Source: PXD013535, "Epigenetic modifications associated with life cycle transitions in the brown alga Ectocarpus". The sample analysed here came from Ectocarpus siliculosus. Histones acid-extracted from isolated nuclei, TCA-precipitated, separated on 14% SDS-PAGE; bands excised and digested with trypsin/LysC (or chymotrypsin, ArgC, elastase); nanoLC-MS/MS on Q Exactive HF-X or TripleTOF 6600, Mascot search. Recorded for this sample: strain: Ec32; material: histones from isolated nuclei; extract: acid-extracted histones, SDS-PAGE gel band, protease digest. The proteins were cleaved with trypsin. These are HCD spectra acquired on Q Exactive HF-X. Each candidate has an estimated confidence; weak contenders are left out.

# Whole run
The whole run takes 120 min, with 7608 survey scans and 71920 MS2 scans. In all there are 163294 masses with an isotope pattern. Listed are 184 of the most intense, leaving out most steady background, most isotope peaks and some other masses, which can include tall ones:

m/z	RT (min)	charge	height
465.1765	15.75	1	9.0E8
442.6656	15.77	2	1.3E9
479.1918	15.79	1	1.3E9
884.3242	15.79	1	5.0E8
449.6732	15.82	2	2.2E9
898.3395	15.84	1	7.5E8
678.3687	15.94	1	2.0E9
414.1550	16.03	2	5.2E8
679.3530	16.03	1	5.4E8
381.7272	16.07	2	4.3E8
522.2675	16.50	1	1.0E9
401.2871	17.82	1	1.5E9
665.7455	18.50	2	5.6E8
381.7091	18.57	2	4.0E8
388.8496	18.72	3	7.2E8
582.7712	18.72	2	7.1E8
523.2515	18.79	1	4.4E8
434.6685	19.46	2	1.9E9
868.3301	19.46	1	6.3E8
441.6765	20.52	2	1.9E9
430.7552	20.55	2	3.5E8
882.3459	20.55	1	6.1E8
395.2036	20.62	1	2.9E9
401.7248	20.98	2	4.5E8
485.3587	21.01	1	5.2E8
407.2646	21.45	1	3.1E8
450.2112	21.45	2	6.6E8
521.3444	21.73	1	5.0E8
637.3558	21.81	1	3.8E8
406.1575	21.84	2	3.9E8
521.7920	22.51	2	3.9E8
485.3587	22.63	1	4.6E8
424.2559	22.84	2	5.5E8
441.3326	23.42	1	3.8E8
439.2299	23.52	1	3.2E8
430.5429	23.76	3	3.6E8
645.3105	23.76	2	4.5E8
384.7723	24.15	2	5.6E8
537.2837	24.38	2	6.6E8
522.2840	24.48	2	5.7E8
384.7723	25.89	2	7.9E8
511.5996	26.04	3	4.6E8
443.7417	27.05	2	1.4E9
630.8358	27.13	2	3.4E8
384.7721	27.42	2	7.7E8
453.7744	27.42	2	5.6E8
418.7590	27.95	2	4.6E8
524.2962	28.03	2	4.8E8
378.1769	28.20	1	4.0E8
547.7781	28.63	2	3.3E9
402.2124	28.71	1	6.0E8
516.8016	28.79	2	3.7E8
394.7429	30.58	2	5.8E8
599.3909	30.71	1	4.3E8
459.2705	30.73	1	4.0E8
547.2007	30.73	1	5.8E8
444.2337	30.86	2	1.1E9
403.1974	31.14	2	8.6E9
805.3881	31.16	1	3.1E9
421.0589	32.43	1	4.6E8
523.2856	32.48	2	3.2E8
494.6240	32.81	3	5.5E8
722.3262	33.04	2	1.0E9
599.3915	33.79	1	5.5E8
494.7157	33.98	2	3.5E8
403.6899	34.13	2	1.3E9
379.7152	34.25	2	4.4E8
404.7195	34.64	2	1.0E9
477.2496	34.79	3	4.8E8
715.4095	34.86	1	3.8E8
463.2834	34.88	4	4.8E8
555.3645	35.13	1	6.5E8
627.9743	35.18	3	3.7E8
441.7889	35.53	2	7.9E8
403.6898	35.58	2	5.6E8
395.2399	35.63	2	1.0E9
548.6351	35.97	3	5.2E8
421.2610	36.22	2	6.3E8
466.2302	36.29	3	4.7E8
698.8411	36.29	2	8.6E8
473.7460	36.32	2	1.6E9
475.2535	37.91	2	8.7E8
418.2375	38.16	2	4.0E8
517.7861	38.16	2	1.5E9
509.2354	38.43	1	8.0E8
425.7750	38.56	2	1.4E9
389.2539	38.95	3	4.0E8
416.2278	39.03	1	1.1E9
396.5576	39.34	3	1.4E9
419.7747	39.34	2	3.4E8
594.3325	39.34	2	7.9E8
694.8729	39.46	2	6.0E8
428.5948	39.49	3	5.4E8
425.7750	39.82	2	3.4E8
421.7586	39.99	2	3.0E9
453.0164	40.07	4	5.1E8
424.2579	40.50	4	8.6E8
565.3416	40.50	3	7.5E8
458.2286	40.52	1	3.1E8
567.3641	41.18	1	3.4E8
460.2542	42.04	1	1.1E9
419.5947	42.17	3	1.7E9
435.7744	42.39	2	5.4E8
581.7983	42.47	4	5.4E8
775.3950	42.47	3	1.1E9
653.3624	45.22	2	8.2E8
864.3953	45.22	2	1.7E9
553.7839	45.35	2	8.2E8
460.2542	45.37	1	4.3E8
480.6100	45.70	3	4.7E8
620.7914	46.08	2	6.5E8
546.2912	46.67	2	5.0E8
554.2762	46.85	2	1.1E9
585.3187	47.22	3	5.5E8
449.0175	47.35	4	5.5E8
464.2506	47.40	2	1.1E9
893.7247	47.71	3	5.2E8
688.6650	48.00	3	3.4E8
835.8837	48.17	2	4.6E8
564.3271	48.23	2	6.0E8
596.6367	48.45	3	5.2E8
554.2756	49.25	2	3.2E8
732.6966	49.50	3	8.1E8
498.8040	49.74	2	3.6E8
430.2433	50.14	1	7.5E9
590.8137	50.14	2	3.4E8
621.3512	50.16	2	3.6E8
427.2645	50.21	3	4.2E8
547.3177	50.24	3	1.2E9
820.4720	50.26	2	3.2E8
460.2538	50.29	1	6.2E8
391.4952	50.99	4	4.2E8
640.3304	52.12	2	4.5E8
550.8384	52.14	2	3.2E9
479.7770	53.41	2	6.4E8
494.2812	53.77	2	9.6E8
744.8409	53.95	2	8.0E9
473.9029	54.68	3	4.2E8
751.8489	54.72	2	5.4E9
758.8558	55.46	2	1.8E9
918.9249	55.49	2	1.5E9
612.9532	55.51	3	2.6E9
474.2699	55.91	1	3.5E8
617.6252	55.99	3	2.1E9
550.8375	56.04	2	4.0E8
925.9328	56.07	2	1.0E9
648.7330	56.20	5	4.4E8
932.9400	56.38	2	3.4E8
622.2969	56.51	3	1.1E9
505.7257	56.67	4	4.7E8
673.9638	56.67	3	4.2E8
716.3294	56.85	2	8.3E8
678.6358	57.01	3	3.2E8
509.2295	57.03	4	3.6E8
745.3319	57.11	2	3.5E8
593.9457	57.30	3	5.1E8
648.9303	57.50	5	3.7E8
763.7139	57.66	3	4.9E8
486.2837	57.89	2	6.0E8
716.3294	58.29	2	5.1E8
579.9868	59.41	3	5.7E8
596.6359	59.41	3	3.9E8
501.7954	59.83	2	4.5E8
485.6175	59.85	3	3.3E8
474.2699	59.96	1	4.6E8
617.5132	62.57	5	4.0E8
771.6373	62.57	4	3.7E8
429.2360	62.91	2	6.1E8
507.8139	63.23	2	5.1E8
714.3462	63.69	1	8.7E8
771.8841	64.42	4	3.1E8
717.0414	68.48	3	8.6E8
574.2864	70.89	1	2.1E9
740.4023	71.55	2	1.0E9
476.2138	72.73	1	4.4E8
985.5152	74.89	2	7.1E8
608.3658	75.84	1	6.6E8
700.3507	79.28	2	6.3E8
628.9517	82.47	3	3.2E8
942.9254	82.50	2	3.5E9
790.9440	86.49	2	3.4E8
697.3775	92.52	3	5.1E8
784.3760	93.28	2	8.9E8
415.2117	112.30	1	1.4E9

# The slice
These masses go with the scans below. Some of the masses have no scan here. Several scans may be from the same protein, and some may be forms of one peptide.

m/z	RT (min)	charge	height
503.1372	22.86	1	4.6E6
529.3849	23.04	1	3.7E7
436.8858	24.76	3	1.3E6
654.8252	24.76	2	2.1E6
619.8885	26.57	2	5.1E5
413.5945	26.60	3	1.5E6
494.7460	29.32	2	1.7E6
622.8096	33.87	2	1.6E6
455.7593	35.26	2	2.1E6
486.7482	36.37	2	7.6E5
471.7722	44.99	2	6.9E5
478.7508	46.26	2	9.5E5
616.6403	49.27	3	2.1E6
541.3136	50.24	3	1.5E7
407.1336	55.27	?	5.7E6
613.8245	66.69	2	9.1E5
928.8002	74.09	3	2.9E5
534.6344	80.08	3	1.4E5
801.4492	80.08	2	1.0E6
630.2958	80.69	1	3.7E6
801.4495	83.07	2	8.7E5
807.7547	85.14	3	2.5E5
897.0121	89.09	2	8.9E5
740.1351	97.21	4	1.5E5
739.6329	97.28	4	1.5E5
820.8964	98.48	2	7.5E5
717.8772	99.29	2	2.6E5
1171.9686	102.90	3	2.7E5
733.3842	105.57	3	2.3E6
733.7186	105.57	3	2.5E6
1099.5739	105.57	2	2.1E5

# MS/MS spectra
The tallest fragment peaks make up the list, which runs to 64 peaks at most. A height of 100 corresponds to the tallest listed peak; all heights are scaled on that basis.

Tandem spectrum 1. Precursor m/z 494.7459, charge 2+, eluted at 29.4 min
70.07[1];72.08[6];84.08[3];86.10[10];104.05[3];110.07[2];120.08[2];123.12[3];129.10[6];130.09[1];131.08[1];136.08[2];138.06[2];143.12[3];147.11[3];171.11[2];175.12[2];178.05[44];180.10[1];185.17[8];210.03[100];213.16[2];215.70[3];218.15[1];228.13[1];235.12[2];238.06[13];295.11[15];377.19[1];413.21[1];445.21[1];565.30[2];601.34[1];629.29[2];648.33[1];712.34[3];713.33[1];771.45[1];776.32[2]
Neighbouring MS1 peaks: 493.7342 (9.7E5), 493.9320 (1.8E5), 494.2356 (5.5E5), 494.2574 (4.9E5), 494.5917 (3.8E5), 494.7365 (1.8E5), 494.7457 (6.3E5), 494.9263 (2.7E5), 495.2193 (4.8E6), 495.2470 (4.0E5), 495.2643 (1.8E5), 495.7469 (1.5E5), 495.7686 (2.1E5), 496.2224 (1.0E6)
Ion assignments: 72.08 = V immonium | 84.08 = K-NH3 immonium | 86.10 = L/I immonium | 104.05 = M immonium | 129.10 = y1-H2O | 130.09 = y1-NH3 | 136.08 = Y immonium | 147.11 = y1 | 185.17 = a2 | 213.16 = b2 | 413.21 = y7-CH4SO 2+ | 445.21 = y7 2+ | 565.30 = y5-CH4SO | 629.29 = y5 | 712.34 = y6-CH4SO | 776.32 = y6
Sequences that fit:
1) VLM(ox)YTAM(ox)K (very strong)

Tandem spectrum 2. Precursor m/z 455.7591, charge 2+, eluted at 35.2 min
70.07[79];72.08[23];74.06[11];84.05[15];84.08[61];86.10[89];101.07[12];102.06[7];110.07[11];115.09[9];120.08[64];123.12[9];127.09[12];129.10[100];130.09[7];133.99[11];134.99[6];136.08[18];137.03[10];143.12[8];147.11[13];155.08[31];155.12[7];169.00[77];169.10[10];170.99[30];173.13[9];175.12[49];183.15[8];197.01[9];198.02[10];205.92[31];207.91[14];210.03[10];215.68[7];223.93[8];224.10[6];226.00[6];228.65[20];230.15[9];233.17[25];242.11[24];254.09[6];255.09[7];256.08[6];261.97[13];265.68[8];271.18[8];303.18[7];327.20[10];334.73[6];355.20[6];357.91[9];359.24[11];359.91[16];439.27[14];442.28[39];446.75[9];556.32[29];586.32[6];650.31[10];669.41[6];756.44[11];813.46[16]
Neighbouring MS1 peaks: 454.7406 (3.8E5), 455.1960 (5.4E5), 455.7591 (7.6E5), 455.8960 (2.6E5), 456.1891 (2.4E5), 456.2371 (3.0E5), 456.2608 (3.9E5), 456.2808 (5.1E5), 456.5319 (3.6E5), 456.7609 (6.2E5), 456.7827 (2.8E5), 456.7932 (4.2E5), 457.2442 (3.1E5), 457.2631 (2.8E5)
Ion assignments: 70.07 = P immonium | 86.10 = L/I immonium | 127.09 = a2 | 155.08 = b2 | 175.12 = y1 | 224.10 = b3-H2O | 242.11 = b3 | 327.20 = a4 | 355.20 = b4 | 442.28 = y4 | 446.75 = precursor-H2O 2+ | 556.32 = y5 | 756.44 = y7 | 813.46 = y8
Sequences that fit:
1) PGSINPIGR (very strong)

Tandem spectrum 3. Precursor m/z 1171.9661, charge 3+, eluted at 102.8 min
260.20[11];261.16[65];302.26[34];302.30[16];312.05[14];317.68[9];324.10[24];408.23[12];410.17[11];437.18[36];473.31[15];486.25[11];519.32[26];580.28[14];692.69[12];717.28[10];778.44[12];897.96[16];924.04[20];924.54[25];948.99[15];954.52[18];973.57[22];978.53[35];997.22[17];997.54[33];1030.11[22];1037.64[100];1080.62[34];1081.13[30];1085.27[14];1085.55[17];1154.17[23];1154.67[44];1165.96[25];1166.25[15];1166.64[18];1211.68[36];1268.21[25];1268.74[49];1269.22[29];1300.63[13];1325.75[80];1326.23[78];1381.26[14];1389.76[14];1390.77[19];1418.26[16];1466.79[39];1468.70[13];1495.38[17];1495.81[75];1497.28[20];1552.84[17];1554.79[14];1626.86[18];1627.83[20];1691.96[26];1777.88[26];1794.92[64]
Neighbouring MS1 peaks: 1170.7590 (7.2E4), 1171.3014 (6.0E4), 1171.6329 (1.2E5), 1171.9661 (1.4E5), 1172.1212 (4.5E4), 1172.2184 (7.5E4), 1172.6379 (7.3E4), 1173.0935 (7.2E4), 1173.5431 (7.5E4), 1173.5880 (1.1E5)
Ion assignments: 260.20 = y2 | 261.16 = b2 | 408.23 = b3 | 410.17 = FFD internal | 473.31 = y4 | 519.32 = y10 2+ | 580.28 = b5 | 924.04 = y18 2+ | 924.54 = y18 2+ 13C | 973.57 = y19 2+ | 1030.11 = y20 2+ | 1037.64 = y10 | 1154.17 = y22 2+ | 1154.67 = y22 2+ 13C | 1211.68 = y23 2+ | 1268.21 = y24 2+ | 1325.75 = y25 2+ | 1381.26 = y26-NH3 2+ | 1389.76 = y26 2+ | 1418.26 = y27 2+ | 1466.79 = y28 2+ | 1552.84 = y30 2+ | 1626.86 = b31 2+
Sequences that fit:
1) LFFDGPGQDLDFTIVRPGGLTVEPPTGVINVIK via the M+2 peak (strong)

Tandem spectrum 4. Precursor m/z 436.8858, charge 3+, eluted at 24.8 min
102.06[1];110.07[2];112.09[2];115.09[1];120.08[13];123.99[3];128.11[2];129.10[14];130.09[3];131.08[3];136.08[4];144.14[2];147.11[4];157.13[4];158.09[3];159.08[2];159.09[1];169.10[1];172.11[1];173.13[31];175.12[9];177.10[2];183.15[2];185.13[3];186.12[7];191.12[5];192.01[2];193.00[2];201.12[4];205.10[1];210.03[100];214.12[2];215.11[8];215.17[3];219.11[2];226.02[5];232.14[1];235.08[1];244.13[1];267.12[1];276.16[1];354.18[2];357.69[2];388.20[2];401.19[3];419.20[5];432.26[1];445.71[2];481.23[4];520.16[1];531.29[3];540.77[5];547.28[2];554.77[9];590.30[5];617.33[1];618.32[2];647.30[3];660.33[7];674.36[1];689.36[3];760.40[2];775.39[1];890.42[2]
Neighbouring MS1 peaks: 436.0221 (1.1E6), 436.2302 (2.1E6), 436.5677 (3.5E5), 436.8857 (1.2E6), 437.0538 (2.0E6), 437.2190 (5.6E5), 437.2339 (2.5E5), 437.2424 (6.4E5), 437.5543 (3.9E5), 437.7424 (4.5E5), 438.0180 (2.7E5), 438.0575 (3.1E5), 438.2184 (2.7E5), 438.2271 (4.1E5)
Ion assignments: 102.06 = E immonium | 120.08 = F immonium | 129.10 = y1-H2O | 130.09 = y1-NH3 | 147.11 = y1 | 173.13 = a2 | 201.12 = b2 | 276.16 = y2 | 388.20 = y6 2+ | 445.71 = y7 2+ | 481.23 = y8 2+ | 554.77 = y9 2+ | 647.30 = y5 | 775.39 = y6 | 890.42 = y7
Sequences that fit:
1) SIFADKNEQEK (very strong)

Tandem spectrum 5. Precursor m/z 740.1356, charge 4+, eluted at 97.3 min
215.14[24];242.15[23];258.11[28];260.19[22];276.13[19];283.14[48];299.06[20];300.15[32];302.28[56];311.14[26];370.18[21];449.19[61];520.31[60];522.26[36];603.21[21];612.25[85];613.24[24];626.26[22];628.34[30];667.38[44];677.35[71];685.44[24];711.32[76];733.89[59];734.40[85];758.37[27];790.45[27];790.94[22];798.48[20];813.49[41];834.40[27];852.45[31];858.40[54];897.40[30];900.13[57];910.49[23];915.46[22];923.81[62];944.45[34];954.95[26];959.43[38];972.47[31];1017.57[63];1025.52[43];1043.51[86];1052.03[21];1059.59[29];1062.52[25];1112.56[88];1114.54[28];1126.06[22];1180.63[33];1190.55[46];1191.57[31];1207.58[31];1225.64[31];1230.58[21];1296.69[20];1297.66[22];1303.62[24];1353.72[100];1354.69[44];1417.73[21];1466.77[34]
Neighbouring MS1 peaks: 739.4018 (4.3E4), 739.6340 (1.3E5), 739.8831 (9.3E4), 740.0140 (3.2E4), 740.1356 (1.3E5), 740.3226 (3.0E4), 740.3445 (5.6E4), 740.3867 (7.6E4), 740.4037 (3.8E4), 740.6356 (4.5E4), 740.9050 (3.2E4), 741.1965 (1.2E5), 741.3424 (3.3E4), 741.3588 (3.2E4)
Ion assignments: 242.15 = LGA internal | 258.11 = b3 | 260.19 = y2 | 520.31 = y4 | 522.26 = b11 2+ | 667.38 = y5 | 677.35 = y12 2+ | 733.89 = y13 2+ | 734.40 = y13 2+ 13C | 758.37 = b8 | 790.45 = y14 2+ | 900.13 = y25 3+ | 910.49 = y7 | 923.81 = y26 3+ | 944.45 = b10 | 1025.52 = y8 | 1043.51 = b11 | 1112.56 = y9 | 1114.54 = b12 | 1225.64 = y10 | 1296.69 = y11 | 1353.72 = y12 | 1466.77 = y13
Sequences that fit:
1) GEAGSISRADVADFILGAISDKDFPYLK via the M+2 peak (very strong)

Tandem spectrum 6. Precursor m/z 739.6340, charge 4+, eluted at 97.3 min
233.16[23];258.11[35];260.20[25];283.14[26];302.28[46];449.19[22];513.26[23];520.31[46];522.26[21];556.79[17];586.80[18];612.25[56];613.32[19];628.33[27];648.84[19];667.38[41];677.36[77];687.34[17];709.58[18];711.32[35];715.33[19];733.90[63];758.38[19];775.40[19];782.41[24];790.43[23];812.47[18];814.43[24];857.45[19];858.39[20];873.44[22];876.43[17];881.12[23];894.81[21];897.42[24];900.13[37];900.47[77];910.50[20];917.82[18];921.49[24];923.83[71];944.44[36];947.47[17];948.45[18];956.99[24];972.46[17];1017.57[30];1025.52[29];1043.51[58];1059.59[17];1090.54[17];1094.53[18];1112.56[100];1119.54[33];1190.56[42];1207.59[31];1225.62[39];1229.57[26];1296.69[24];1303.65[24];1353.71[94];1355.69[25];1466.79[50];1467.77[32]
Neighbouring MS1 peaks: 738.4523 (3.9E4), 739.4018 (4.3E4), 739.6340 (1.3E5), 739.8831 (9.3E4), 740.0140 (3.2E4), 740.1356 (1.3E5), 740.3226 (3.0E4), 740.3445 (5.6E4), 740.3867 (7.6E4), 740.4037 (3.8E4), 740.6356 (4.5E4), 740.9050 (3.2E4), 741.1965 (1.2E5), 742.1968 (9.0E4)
Ion assignments: 258.11 = b3 | 260.20 = y2 | 513.26 = b11-H2O 2+ | 520.31 = y4 | 522.26 = b11 2+ | 556.79 = y9 2+ | 613.32 = y10 2+ | 648.84 = y11 2+ | 667.38 = y5 | 677.36 = y12 2+ | 733.90 = y13 2+ | 758.38 = b8 | 782.41 = y6 | 790.43 = y14 2+ | 814.43 = y22 3+ | 881.12 = y24 3+ | 900.13 = y25 3+ | 910.50 = y7 | 921.49 = y16 2+ | 923.83 = y26 3+ | 944.44 = b10 | 956.99 = y17 2+ | 1025.52 = y8 | 1043.51 = b11 | 1094.53 = y9-H2O | 1112.56 = y9 | 1225.62 = y10 | 1229.57 = b13 | 1296.69 = y11 | 1353.71 = y12 | 1466.79 = y13
Sequences that fit:
1) GEAGSISRADVADFILGAISDKDFPYLK (very strong)

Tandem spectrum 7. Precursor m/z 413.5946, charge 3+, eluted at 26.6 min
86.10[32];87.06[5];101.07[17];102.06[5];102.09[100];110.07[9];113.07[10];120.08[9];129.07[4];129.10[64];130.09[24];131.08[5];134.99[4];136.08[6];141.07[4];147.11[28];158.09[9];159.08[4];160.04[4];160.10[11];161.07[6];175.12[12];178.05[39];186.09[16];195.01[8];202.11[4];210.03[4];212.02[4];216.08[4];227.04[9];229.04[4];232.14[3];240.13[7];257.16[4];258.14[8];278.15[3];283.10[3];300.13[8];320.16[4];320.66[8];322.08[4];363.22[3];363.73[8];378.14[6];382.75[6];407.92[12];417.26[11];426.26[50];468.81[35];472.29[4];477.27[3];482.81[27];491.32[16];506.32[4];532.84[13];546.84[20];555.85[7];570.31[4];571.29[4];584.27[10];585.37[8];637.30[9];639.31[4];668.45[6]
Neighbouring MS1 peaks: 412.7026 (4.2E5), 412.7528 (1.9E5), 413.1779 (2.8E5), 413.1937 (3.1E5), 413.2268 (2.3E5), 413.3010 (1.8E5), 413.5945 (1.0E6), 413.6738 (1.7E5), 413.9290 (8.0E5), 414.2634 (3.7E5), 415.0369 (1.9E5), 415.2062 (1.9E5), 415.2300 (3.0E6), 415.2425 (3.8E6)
Ion assignments: 86.10 = L/I immonium | 101.07 = Q immonium | 129.10 = y1-H2O | 130.09 = y1-NH3 | 147.11 = y1 | 257.16 = y2-H2O | 258.14 = y2-NH3 | 382.75 = b7 2+ | 407.92 = precursor-NH3 3+ | 417.26 = b8-H2O 2+ | 426.26 = b8 2+ | 482.81 = b9 2+ | 506.32 = b4-NH3 | 532.84 = y10-H2O 2+ | 546.84 = b10 2+
Sequences that fit:
1) RRPLIGASLQK (strong)

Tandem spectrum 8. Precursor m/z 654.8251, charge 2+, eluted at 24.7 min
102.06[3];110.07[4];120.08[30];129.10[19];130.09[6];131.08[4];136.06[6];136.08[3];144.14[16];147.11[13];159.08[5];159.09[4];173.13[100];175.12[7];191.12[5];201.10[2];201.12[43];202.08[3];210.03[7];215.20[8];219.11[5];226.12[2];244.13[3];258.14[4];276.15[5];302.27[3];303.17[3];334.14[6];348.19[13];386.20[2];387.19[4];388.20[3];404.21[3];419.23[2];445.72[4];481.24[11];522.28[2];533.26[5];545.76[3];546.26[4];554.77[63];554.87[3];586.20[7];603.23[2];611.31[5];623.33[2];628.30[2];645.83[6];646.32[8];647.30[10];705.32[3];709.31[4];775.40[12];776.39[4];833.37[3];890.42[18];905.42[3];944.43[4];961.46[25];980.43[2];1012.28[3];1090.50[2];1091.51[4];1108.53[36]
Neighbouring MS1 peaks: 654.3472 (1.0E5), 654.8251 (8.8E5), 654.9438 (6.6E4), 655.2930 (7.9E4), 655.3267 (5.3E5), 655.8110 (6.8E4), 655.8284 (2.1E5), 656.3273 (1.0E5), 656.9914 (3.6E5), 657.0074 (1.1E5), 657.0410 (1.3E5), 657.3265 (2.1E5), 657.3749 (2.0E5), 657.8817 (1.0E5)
Same neutral mass as scan 4, in a different charge state and at about the same time. The peaks in common include that scan's y2, y5, y6, y6 2+, y7, y7 2+, y8 2+ and y9 2+.
Ion assignments: 102.06 = E immonium | 120.08 = F immonium | 129.10 = y1-H2O | 130.09 = y1-NH3 | 147.11 = y1 | 173.13 = a2 | 191.12 = FA-CO internal | 201.12 = b2 | 219.11 = FA internal | 244.13 = DK internal | 258.14 = y2-H2O | 276.15 = y2 | 334.14 = FAD internal | 348.19 = b3 | 386.20 = y3-H2O | 387.19 = y3-NH3 | 388.20 = y6 2+ | 404.21 = y3 | 419.23 = b4 | 445.72 = y7 2+ | 481.24 = y8 2+ | 533.26 = y4 | 545.76 = y9-H2O 2+ | 546.26 = y9-NH3 2+ | 554.77 = y9 2+ | 611.31 = y10 2+ | 646.32 = precursor-NH3 2+ | 647.30 = y5 | 775.40 = y6 | 776.39 = b7 | 890.42 = y7 | 944.43 = y8-NH3 | 961.46 = y8 | 1091.51 = y9-NH3 | 1108.53 = y9
Sequences that fit:
1) SIFADKNEQEK (very strong)

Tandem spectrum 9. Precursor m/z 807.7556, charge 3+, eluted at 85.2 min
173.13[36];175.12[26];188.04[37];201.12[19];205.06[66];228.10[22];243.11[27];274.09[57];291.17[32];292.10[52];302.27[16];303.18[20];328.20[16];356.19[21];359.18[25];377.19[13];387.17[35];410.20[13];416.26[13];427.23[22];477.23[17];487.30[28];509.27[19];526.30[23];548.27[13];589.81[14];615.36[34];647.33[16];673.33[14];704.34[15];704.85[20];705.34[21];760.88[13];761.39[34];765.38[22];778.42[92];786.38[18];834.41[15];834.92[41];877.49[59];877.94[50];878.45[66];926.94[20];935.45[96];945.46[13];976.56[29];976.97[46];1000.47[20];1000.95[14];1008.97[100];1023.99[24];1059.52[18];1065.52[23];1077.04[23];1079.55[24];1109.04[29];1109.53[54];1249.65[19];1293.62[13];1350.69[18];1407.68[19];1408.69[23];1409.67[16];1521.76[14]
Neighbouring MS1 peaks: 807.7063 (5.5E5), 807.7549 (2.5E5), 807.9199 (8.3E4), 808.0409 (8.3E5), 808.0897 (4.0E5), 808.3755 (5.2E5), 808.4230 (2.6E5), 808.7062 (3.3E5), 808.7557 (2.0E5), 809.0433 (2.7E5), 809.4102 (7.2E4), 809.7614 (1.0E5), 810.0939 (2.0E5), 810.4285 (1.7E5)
Ion assignments: 175.12 = y1 | 243.11 = b3 | 303.18 = y2 | 328.20 = a4 | 356.19 = b4 | 410.20 = b5-NH3 | 416.26 = y3 | 427.23 = b5 | 487.30 = y4 | 509.27 = b6-NH3 | 526.30 = b6 | 615.36 = y5 | 778.42 = y6 | 877.49 = y7 | 976.56 = y8 | 1249.65 = y11
Sequences that fit:
1) AGNIAVFGGNGLTGSEVVYQALQR (very strong)

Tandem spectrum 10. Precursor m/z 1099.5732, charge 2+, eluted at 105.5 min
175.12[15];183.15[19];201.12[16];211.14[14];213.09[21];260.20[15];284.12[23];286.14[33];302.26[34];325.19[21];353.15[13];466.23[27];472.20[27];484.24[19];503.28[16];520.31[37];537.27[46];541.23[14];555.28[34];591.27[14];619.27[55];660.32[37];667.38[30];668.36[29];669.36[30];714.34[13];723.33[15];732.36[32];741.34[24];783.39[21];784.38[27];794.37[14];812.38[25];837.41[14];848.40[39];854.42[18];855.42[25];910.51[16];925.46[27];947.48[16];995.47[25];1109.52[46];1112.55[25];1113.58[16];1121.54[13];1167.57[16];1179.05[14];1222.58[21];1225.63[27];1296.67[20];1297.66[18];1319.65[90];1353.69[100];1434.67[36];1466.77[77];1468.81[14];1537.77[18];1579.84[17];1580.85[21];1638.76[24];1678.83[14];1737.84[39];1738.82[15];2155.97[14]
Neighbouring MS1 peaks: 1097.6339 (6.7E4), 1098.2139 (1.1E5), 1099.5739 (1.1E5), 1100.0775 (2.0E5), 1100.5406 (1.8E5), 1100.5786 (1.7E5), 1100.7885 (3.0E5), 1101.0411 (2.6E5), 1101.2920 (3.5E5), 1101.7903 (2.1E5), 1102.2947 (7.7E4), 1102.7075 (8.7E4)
Relative to scan 6, this peptide measures about 757.38 Da lighter. The peaks in common include that scan's y4, y5, y7, y9, y10, y11, y12 and y13. Moved by the same mass: that scan's b11 to 286.14 (b3 here), b13 to 472.20 (b5 here).
Ion assignments: 260.20 = y2 | 286.14 = b3 | 472.20 = b5 | 503.28 = y4-NH3 | 520.31 = y4 | 591.27 = a6 | 619.27 = b6 | 667.38 = y5 | 668.36 = y12-H2O 2+ | 714.34 = b7-H2O | 732.36 = b7 | 910.51 = y7 | 1112.55 = y9 | 1225.63 = y10 | 1296.67 = y11 | 1353.69 = y12 | 1466.77 = y13 | 1579.84 = y14 | 1580.85 = y14 13C | 1678.83 = b16
Sequences that fit:
1) ADVADFILGAISDKDFPYLK (very strong)

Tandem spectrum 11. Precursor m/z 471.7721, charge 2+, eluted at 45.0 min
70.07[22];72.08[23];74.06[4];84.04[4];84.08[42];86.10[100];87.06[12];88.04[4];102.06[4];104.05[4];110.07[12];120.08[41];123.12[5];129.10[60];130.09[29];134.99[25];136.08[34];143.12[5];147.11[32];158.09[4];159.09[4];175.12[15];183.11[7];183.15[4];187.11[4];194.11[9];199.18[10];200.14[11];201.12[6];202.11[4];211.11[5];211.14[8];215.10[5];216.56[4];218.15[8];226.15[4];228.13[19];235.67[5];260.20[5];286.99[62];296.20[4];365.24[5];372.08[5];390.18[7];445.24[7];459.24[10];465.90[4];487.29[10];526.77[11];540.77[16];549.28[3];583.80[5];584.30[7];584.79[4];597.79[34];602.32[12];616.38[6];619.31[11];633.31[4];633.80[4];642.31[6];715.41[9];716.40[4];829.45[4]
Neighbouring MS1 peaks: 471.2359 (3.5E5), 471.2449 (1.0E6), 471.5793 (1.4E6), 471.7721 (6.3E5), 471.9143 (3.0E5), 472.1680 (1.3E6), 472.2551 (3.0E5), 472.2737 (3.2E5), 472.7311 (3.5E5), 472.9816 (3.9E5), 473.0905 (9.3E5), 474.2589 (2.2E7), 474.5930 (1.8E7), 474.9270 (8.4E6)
Ion assignments: 84.04 = Q-NH3 immonium | 86.10 = L/I immonium | 87.06 = N immonium | 88.04 = D immonium | 158.09 = y1-NH3 | 175.12 = y1 | 200.14 = a2 | 211.11 = b2-NH3 | 228.13 = b2 | 487.29 = y4 | 602.32 = y5 | 715.41 = y6 | 829.45 = y7
Sequences that fit:
1) INIDAIQR (very strong)

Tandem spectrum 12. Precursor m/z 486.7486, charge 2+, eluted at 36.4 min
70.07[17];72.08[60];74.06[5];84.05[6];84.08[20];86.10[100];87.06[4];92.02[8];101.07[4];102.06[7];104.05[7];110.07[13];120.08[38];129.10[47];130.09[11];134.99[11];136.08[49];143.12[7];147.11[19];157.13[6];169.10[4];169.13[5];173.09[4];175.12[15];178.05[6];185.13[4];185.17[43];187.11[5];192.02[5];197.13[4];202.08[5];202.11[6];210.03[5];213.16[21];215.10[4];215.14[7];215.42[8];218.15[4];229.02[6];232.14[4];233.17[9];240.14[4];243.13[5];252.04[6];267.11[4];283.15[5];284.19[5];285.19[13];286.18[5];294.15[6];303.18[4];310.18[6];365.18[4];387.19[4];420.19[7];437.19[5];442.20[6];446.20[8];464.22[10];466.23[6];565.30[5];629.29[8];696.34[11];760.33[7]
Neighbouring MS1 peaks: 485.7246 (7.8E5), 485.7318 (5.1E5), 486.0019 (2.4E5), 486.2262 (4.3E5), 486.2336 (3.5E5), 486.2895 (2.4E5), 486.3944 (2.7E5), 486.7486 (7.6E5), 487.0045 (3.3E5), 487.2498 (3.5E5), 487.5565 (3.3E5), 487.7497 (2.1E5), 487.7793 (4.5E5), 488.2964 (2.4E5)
Compared with scan 1, the neutral mass is about 15.99 Da lighter. Recurring here: scan 1's b2, y1 and y5. Moved by the same mass: scan 1's y6 to 760.33.
Ion assignments: 72.08 = V immonium | 74.06 = T immonium | 84.08 = K-NH3 immonium | 86.10 = L/I immonium | 104.05 = M immonium | 129.10 = y1-H2O | 130.09 = y1-NH3 | 136.08 = Y immonium | 147.11 = y1 | 173.09 = TA internal | 185.17 = a2 | 213.16 = b2 | 294.15 = y2 | 365.18 = y3 | 466.23 = y4 | 565.30 = y5-CH4SO | 629.29 = y5 | 696.34 = y6-CH4SO | 760.33 = y6
Sequences that fit:
1) VLMYTAM(ox)K (very strong)

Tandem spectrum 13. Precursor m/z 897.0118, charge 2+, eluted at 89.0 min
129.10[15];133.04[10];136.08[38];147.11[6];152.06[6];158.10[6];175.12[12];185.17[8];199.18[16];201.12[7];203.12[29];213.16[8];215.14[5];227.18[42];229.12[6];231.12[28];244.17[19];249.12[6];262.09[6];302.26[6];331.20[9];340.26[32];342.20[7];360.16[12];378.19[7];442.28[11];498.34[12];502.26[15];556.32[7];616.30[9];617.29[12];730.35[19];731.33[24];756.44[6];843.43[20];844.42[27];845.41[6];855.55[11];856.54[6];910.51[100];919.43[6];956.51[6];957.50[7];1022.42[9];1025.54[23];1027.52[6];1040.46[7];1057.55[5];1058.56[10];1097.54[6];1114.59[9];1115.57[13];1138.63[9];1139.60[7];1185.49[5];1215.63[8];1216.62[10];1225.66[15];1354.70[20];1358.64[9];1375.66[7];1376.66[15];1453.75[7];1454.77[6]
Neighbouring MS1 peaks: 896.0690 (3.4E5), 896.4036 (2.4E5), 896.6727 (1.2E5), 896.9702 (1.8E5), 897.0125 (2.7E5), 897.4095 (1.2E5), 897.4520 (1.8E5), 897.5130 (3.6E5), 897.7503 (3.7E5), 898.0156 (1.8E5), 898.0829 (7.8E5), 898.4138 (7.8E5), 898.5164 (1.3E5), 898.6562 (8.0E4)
Compared with scan 2, this peptide measures about 882.51 Da heavier. Shared peaks include scan 2's y1, y4, y5 and y7.
Ion assignments: 175.12 = y1 | 199.18 = a2 | 227.18 = b2 | 340.26 = b3 | 342.20 = LVE internal | 442.28 = y4 | 556.32 = y5 | 756.44 = y7 | 910.51 = y9 | 1025.54 = y10 | 1138.63 = y11 | 1225.66 = y12 | 1354.70 = y13 | 1453.75 = y14
Sequences that fit:
1) LLLVESLDPGSINPIGR (very strong)
Probably mixed in: MVFTSSADGGSYIC(cam)TGTLLNNGNSPK [z=3] - 147.11 = y1 | 231.12 = b2 | 244.17 = y2 | 331.20 = y3 | 378.19 = b3 | 502.26 = y5 | 616.30 = y6 | 730.35 = y7 | 843.43 = y8 | 1114.59 = y11 | 1215.63 = y12 | 1375.66 = y13

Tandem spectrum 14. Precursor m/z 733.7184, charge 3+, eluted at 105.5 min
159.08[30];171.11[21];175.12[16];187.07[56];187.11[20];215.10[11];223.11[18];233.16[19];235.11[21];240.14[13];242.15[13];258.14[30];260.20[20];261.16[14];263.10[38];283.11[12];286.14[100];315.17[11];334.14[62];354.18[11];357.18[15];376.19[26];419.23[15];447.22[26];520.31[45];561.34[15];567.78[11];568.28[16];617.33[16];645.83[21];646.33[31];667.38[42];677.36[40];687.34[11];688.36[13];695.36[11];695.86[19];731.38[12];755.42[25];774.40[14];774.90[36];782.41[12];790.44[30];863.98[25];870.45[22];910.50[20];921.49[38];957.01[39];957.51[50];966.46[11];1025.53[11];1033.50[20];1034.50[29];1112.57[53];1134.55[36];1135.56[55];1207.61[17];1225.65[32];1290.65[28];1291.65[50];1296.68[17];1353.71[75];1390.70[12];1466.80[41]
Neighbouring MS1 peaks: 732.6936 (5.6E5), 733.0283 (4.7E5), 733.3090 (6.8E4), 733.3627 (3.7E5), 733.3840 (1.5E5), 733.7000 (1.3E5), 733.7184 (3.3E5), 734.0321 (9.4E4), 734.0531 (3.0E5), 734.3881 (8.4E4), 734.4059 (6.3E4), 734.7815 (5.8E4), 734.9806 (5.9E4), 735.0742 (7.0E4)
Ion assignments: 159.08 = a2 | 171.11 = VA internal | 187.07 = b2 | 187.11 = DV-CO internal | 215.10 = DV internal | 233.16 = FI-CO internal | 235.11 = DF-CO internal | 242.15 = LGA internal | 258.14 = a3 | 260.20 = y2 | 261.16 = FI internal | 263.10 = DF internal | 286.14 = b3 | 334.14 = ADF internal | 357.18 = b4 | 376.19 = DFI internal | 447.22 = ADFI internal | 520.31 = y4 | 667.38 = y5 | 677.36 = y12 2+ | 782.41 = y6 | 790.44 = y14 2+ | 863.98 = y15 2+ | 910.50 = y7 | 921.49 = y16 2+ | 957.01 = y17 2+ | 957.51 = y17 2+ 13C | 1025.53 = y8 | 1112.57 = y9 | 1225.65 = y10 | 1296.68 = y11 | 1353.71 = y12 | 1466.80 = y13
Sequences that fit:
1) ADVADFILGAISDKDFPYLK via the M+1 peak (very strong)

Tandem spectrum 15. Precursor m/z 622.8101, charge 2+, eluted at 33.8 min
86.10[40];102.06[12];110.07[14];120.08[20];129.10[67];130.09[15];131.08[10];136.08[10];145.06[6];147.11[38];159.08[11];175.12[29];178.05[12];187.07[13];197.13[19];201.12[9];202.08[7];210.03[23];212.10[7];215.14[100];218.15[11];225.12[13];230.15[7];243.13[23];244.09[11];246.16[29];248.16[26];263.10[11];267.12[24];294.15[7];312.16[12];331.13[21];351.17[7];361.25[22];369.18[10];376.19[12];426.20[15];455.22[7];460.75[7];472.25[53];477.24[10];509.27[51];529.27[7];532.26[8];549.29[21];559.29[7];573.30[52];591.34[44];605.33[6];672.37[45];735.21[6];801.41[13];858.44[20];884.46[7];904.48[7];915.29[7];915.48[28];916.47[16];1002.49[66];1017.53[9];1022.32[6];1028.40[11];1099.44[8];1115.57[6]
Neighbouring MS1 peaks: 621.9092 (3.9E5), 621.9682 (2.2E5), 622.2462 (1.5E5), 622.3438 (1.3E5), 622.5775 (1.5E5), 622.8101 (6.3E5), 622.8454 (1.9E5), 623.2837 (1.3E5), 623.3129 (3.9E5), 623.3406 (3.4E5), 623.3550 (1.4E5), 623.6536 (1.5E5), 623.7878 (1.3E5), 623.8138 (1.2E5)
Ion assignments: 86.10 = L/I immonium | 102.06 = a1 | 145.06 = SG internal | 159.08 = GE-CO internal | 175.12 = y1 | 187.07 = GE internal | 201.12 = LS internal | 202.08 = SGG internal | 215.14 = a2 | 225.12 = b2-H2O | 243.13 = b2 | 244.09 = GGE internal | 246.16 = y2 | 312.16 = b3-H2O | 331.13 = SGGE internal | 369.18 = b4-H2O | 426.20 = b5-H2O | 455.22 = y4-NH3 | 472.25 = y4 | 549.29 = y11-H2O 2+ | 573.30 = y5 | 672.37 = y6 | 801.41 = y7 | 858.44 = y8 | 1002.49 = y10 | 1115.57 = y11
Sequences that fit:
1) ELSGGEVTPEAR (very strong)

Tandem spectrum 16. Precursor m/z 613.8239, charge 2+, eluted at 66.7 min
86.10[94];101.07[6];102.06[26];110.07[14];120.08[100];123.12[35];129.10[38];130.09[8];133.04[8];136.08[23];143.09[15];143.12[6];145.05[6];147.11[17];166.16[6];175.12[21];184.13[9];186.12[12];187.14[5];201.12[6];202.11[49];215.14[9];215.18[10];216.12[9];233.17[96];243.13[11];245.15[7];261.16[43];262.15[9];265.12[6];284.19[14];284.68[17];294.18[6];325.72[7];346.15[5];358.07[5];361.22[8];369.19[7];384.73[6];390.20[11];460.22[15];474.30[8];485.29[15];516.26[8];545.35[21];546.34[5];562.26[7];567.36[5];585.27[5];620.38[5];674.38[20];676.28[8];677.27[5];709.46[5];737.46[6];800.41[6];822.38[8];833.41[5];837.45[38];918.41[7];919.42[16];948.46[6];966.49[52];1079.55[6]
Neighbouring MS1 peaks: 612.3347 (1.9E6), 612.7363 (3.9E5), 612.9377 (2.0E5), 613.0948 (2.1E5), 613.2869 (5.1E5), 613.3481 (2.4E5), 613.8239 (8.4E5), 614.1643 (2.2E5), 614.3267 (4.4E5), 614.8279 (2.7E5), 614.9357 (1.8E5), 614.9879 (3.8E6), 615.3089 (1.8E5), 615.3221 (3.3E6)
Ion assignments: 86.10 = L/I immonium | 102.06 = E immonium | 120.08 = F immonium | 136.08 = Y immonium | 175.12 = y1 | 215.14 = LE-CO internal | 233.17 = a2 | 243.13 = LE internal | 261.16 = b2 | 262.15 = y2 | 361.22 = y3 | 390.20 = b3 | 474.30 = y4 | 545.35 = y5 | 674.38 = y6 | 837.45 = y7 | 966.49 = y8
Sequences that fit:
1) FLEYEALVSR (very strong)

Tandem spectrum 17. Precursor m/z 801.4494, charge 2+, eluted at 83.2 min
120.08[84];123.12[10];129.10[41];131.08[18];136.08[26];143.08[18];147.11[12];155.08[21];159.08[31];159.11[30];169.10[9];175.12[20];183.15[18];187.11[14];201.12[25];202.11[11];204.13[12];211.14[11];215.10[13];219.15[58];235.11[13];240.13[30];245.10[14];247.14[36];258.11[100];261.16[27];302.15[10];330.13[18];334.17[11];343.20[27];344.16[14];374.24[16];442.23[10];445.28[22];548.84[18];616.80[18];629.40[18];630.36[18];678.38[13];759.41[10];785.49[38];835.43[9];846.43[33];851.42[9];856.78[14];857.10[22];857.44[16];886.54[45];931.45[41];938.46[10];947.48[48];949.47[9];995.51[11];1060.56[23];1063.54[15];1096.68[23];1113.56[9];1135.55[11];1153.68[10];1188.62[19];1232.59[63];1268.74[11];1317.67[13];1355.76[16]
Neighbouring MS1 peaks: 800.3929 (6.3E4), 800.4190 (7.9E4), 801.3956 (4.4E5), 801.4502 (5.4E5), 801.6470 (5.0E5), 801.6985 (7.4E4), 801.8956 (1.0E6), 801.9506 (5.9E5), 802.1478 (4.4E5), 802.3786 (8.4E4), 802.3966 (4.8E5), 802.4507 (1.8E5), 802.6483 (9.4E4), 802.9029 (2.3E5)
Ion assignments: 120.08 = F immonium | 129.10 = y1-H2O | 147.11 = y1 | 187.11 = y2-NH3 | 204.13 = y2 | 219.15 = a2 | 247.14 = b2 | 261.16 = y3 | 334.17 = b3 | 374.24 = y4 | 445.28 = y5 | 548.84 = y12 2+ | 629.40 = y7 | 678.38 = y15 2+ | 785.49 = y9 | 886.54 = y10 | 1096.68 = y12 | 1153.68 = y13 | 1268.74 = y14 | 1355.76 = y15
Sequences that fit:
1) VFSN(deam)GPITGVAIALGGK (very strong)

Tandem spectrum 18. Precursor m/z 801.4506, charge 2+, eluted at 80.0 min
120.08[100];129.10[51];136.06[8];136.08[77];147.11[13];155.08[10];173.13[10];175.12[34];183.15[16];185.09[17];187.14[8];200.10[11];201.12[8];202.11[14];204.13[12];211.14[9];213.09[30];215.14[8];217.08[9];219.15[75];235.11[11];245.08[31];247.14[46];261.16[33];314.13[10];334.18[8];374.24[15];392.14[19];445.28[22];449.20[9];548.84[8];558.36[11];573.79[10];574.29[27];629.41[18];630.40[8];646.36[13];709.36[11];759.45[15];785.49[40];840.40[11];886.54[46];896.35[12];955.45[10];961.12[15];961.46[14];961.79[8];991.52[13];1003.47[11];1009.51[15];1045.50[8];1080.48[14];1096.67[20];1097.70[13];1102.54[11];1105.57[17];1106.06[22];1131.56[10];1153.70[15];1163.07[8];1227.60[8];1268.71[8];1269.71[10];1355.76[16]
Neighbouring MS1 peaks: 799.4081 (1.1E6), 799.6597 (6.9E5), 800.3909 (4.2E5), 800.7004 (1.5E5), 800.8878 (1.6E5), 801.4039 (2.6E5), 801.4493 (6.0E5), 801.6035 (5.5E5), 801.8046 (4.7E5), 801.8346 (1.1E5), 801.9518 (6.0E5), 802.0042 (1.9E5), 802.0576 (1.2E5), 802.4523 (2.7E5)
Same precursor as scan 17, but 3 min earlier. The peaks in common include scan 17's y7, y9, y10, y12, y12 2+, y13, y14 and y15.
Ion assignments: 120.08 = F immonium | 129.10 = y1-H2O | 147.11 = y1 | 155.08 = GP internal | 183.15 = PI-CO internal | 187.14 = IT-CO internal | 204.13 = y2 | 211.14 = PI internal | 215.14 = IT internal | 219.15 = a2 | 235.11 = FS internal | 247.14 = b2 | 261.16 = y3 | 334.18 = b3 | 374.24 = y4 | 445.28 = y5 | 449.20 = b4 | 548.84 = y12 2+ | 558.36 = y6 | 629.41 = y7 | 785.49 = y9 | 886.54 = y10 | 1096.67 = y12 | 1153.70 = y13 | 1268.71 = y14 | 1269.71 = y14 13C | 1355.76 = y15
Sequences that fit:
1) VFSN(deam)GPITGVAIALGGK (very strong)

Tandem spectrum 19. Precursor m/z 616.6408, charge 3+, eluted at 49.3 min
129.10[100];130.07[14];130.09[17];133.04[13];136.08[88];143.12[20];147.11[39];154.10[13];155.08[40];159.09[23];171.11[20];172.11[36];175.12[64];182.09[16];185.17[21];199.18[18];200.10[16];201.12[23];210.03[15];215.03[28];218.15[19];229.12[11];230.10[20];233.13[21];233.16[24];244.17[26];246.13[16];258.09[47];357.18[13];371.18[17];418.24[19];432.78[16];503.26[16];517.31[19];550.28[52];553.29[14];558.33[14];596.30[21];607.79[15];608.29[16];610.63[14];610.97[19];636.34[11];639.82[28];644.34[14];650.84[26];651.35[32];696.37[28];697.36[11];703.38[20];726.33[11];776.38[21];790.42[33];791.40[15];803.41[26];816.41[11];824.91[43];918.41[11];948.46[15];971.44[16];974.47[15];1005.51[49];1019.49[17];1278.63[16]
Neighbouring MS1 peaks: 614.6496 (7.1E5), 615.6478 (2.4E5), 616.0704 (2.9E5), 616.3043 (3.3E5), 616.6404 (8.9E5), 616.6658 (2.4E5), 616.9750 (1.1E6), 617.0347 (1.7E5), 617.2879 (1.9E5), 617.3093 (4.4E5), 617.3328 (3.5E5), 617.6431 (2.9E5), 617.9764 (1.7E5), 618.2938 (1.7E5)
Ion assignments: 133.04 = C(cam) immonium | 159.09 = W immonium | 172.11 = a2 | 175.12 = y1 | 182.09 = b2-H2O | 200.10 = b2 | 371.18 = PC(cam)I internal | 418.24 = y3 | 503.26 = y9 2+ | 517.31 = y4 | 550.28 = y15 3+ | 596.30 = y11 2+ | 610.63 = precursor-H2O 3+ | 610.97 = precursor-NH3 3+ | 639.82 = y12 2+ | 696.37 = y13 2+ | 703.38 = y5 | 726.33 = b7-H2O | 776.38 = y14 2+ | 790.42 = y6 | 816.41 = y15-NH3 2+ | 824.91 = y15 2+ | 1005.51 = y9 | 1278.63 = y12
Sequences that fit:
1) QAPC(cam)ISSVGGTSWVKDR (very strong)

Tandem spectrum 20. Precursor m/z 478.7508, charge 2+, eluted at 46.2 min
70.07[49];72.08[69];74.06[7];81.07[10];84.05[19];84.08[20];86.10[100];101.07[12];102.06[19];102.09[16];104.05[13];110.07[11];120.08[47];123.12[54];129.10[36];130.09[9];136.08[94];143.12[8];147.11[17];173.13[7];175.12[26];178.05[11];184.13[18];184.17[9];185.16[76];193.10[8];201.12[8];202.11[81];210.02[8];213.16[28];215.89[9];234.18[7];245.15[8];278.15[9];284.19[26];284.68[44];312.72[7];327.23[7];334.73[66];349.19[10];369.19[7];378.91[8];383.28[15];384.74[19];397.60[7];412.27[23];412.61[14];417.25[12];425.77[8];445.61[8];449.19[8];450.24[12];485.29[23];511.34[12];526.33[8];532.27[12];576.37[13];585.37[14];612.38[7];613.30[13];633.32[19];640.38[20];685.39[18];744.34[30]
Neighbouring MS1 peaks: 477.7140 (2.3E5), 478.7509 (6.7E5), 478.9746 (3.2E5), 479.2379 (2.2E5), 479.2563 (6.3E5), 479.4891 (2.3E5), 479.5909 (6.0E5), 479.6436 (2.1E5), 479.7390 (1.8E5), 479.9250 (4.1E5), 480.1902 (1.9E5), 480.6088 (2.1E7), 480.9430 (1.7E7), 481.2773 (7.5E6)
Relative to scan 12, the neutral mass is about 16.00 Da lighter. Recurring here: scan 12's b2 and y1. Moved by the same mass: that scan's y2 to 278.15, y3 to 349.19, y4 to 450.24, y5 to 613.30, y6 to 744.34.
Ion assignments: 72.08 = V immonium | 74.06 = T immonium | 84.08 = K-NH3 immonium | 86.10 = L/I immonium | 104.05 = M immonium | 129.10 = y1-H2O | 130.09 = y1-NH3 | 136.08 = Y immonium | 147.11 = y1 | 185.16 = a2 | 213.16 = b2 | 278.15 = y2 | 349.19 = y3 | 450.24 = y4 | 613.30 = y5 | 744.34 = y6
Sequences that fit:
1) VLMYTAMK (very strong)
Probably mixed in: RLLQEYTDIER [z=3] - 175.12 = y1 | 383.28 = b3 | 511.34 = b4 | 532.27 = y4 | 633.32 = y5 | 640.38 = b5

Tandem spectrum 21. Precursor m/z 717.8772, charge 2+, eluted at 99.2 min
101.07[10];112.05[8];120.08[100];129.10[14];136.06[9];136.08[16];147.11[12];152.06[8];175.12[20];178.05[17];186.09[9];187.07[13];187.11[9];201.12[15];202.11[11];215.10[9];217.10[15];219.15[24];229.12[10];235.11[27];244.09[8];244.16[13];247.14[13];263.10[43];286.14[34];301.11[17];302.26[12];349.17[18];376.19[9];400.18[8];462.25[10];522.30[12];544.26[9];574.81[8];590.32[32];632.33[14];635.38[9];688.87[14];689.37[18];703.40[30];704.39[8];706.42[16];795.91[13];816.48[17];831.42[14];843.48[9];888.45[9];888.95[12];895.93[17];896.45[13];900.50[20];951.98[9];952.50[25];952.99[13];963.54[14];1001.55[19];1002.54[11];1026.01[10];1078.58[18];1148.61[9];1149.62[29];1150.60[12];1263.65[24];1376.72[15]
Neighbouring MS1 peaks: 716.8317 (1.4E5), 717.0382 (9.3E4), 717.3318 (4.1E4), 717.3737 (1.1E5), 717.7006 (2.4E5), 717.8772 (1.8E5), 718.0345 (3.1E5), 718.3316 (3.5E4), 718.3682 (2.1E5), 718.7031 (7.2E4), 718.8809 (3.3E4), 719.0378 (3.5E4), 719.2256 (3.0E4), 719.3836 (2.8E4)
Ion assignments: 120.08 = F immonium | 129.10 = y1-H2O | 147.11 = y1 | 187.07 = b2 | 286.14 = b3 | 349.17 = y3 | 376.19 = DFI internal | 462.25 = y4 | 590.32 = y6 | 703.40 = y7 | 816.48 = y8 | 963.54 = y9 | 1078.58 = y10 | 1149.62 = y11
Sequences that fit:
1) ADVADFILGAISDK (very strong)

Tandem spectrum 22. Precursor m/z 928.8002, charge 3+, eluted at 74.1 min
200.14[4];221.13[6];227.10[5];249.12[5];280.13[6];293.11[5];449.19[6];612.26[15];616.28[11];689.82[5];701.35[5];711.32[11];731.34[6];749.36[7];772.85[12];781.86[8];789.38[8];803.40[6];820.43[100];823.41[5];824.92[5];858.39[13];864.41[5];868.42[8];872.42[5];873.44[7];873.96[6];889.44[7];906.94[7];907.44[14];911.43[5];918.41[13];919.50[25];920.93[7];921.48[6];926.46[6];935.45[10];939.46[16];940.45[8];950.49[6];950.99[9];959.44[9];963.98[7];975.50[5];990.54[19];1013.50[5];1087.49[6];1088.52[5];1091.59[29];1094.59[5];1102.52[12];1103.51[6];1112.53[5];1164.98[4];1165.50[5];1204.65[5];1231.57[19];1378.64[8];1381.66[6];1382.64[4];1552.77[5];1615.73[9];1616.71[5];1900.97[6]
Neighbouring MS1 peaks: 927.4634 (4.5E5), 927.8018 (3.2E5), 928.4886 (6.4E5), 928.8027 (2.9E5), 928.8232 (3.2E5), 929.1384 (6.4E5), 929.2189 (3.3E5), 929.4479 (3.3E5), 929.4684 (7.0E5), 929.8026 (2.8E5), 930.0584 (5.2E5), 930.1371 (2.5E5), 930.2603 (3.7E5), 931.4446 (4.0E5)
Ion assignments: 221.13 = FT-CO internal | 249.12 = FT internal | 293.11 = YE internal | 616.28 = b12 2+ | 689.82 = b13 2+ | 731.34 = b14-H2O 2+ | 781.86 = b15-H2O 2+ | 803.40 = y7-NH3 | 820.43 = y7 | 868.42 = b9 | 919.50 = y8 | 939.46 = b10 | 950.49 = y17-NH3 2+ | 950.99 = y17-NH3 2+ 13C | 990.54 = y9 | 1091.59 = y10 | 1102.52 = b11 | 1231.57 = b12 | 1378.64 = b13
Sequences that fit:
1) LTGTHSEAAAYEFTTLTAVPGTLNYR (strong)

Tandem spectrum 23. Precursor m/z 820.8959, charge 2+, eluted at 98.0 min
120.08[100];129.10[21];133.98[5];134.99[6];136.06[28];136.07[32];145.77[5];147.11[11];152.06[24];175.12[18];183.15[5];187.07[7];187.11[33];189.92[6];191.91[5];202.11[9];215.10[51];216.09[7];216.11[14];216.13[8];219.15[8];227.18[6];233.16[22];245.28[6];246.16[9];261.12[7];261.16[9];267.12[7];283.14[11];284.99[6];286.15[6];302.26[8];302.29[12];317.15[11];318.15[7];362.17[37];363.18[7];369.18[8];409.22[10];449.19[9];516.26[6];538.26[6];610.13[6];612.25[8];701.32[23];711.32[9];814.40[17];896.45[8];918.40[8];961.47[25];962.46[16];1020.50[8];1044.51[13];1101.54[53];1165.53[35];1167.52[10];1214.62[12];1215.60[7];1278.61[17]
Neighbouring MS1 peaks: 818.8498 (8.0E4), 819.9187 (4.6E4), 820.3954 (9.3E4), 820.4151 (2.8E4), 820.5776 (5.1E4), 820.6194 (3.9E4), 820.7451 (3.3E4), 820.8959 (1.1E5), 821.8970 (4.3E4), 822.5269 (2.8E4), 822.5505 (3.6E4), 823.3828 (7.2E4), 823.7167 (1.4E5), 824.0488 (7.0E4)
Ion assignments: no assignments
Sequences that fit: unknown

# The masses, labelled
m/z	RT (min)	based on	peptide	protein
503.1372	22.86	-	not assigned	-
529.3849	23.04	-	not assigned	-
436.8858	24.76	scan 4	SIFADKNEQEK	Flavine reductase (D7FYW5)
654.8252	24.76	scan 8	SIFADKNEQEK	Flavine reductase (D7FYW5)
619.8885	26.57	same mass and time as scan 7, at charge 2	RRPLIGASLQK	Cyclic nucleotide-binding domain-containing protein (D7FN16)
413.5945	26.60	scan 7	RRPLIGASLQK	Cyclic nucleotide-binding domain-containing protein (D7FN16)
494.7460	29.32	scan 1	VLM(ox)YTAM(ox)K	Flavine reductase (D7FYW5)
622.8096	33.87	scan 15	ELSGGEVTPEAR	Cyclic nucleotide-binding domain-containing protein (D7FN16)
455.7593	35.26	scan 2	PGSINPIGR	Cyclic nucleotide-binding domain-containing protein (D7FN16)
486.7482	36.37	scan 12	VLMYTAM(ox)K	Flavine reductase (D7FYW5)
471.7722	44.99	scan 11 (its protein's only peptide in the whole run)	INIDAIQR	AB hydrolase-1 domain-containing protein (D8LNT7) (rests on one peptide)
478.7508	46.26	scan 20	VLMYTAMK	Flavine reductase (D7FYW5)
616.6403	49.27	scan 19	QAPC(cam)ISSVGGTSWVKDR	Flavine reductase (D7FYW5)
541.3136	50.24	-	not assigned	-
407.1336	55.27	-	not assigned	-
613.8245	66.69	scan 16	FLEYEALVSR	Cyclic nucleotide-binding domain-containing protein (D7FN16)
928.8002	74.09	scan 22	LTGTHSEAAAYEFTTLTAVPGTLNYR	DRG1
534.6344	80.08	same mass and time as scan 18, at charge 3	VFSN(deam)GPITGVAIALGGK	Flavine reductase (D7FYW5)
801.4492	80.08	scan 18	VFSN(deam)GPITGVAIALGGK	Flavine reductase (D7FYW5)
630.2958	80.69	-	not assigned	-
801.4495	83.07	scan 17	VFSN(deam)GPITGVAIALGGK	Flavine reductase (D7FYW5)
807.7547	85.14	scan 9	AGNIAVFGGNGLTGSEVVYQALQR	Flavine reductase (D7FYW5)
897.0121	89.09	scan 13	LLLVESLDPGSINPIGR	Cyclic nucleotide-binding domain-containing protein (D7FN16)
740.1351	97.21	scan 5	GEAGSISRADVADFILGAISDKDFPYLK via the M+2 peak	Flavine reductase (D7FYW5)
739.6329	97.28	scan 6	GEAGSISRADVADFILGAISDKDFPYLK	Flavine reductase (D7FYW5)
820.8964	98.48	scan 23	not assigned	-
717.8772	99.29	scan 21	ADVADFILGAISDK	Flavine reductase (D7FYW5)
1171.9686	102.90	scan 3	LFFDGPGQDLDFTIVRPGGLTVEPPTGVINVIK via the M+2 peak	Flavine reductase (D7FYW5)
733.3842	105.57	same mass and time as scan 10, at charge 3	ADVADFILGAISDKDFPYLK	Flavine reductase (D7FYW5)
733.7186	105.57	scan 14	ADVADFILGAISDKDFPYLK via the M+1 peak	Flavine reductase (D7FYW5)
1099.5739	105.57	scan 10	ADVADFILGAISDKDFPYLK	Flavine reductase (D7FYW5)

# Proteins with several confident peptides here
- Scans 1, 3, 4, 5, 6, 8, 9, 10, 12, 14, 17, 18, 19, 20 and 21: 9 peptides of Flavine reductase (Esi_0035_0117, D7FYW5). These scans cover residues 40-63, 113-129 and 178-274 of its 284 residues.
- Scans 2, 7, 13, 15 and 16: 5 peptides of Cyclic nucleotide-binding domain-containing protein (Esi_0173_0022, D7FN16). These scans cover residues 384-394, 416-432 and 480-501 of its 554 residues.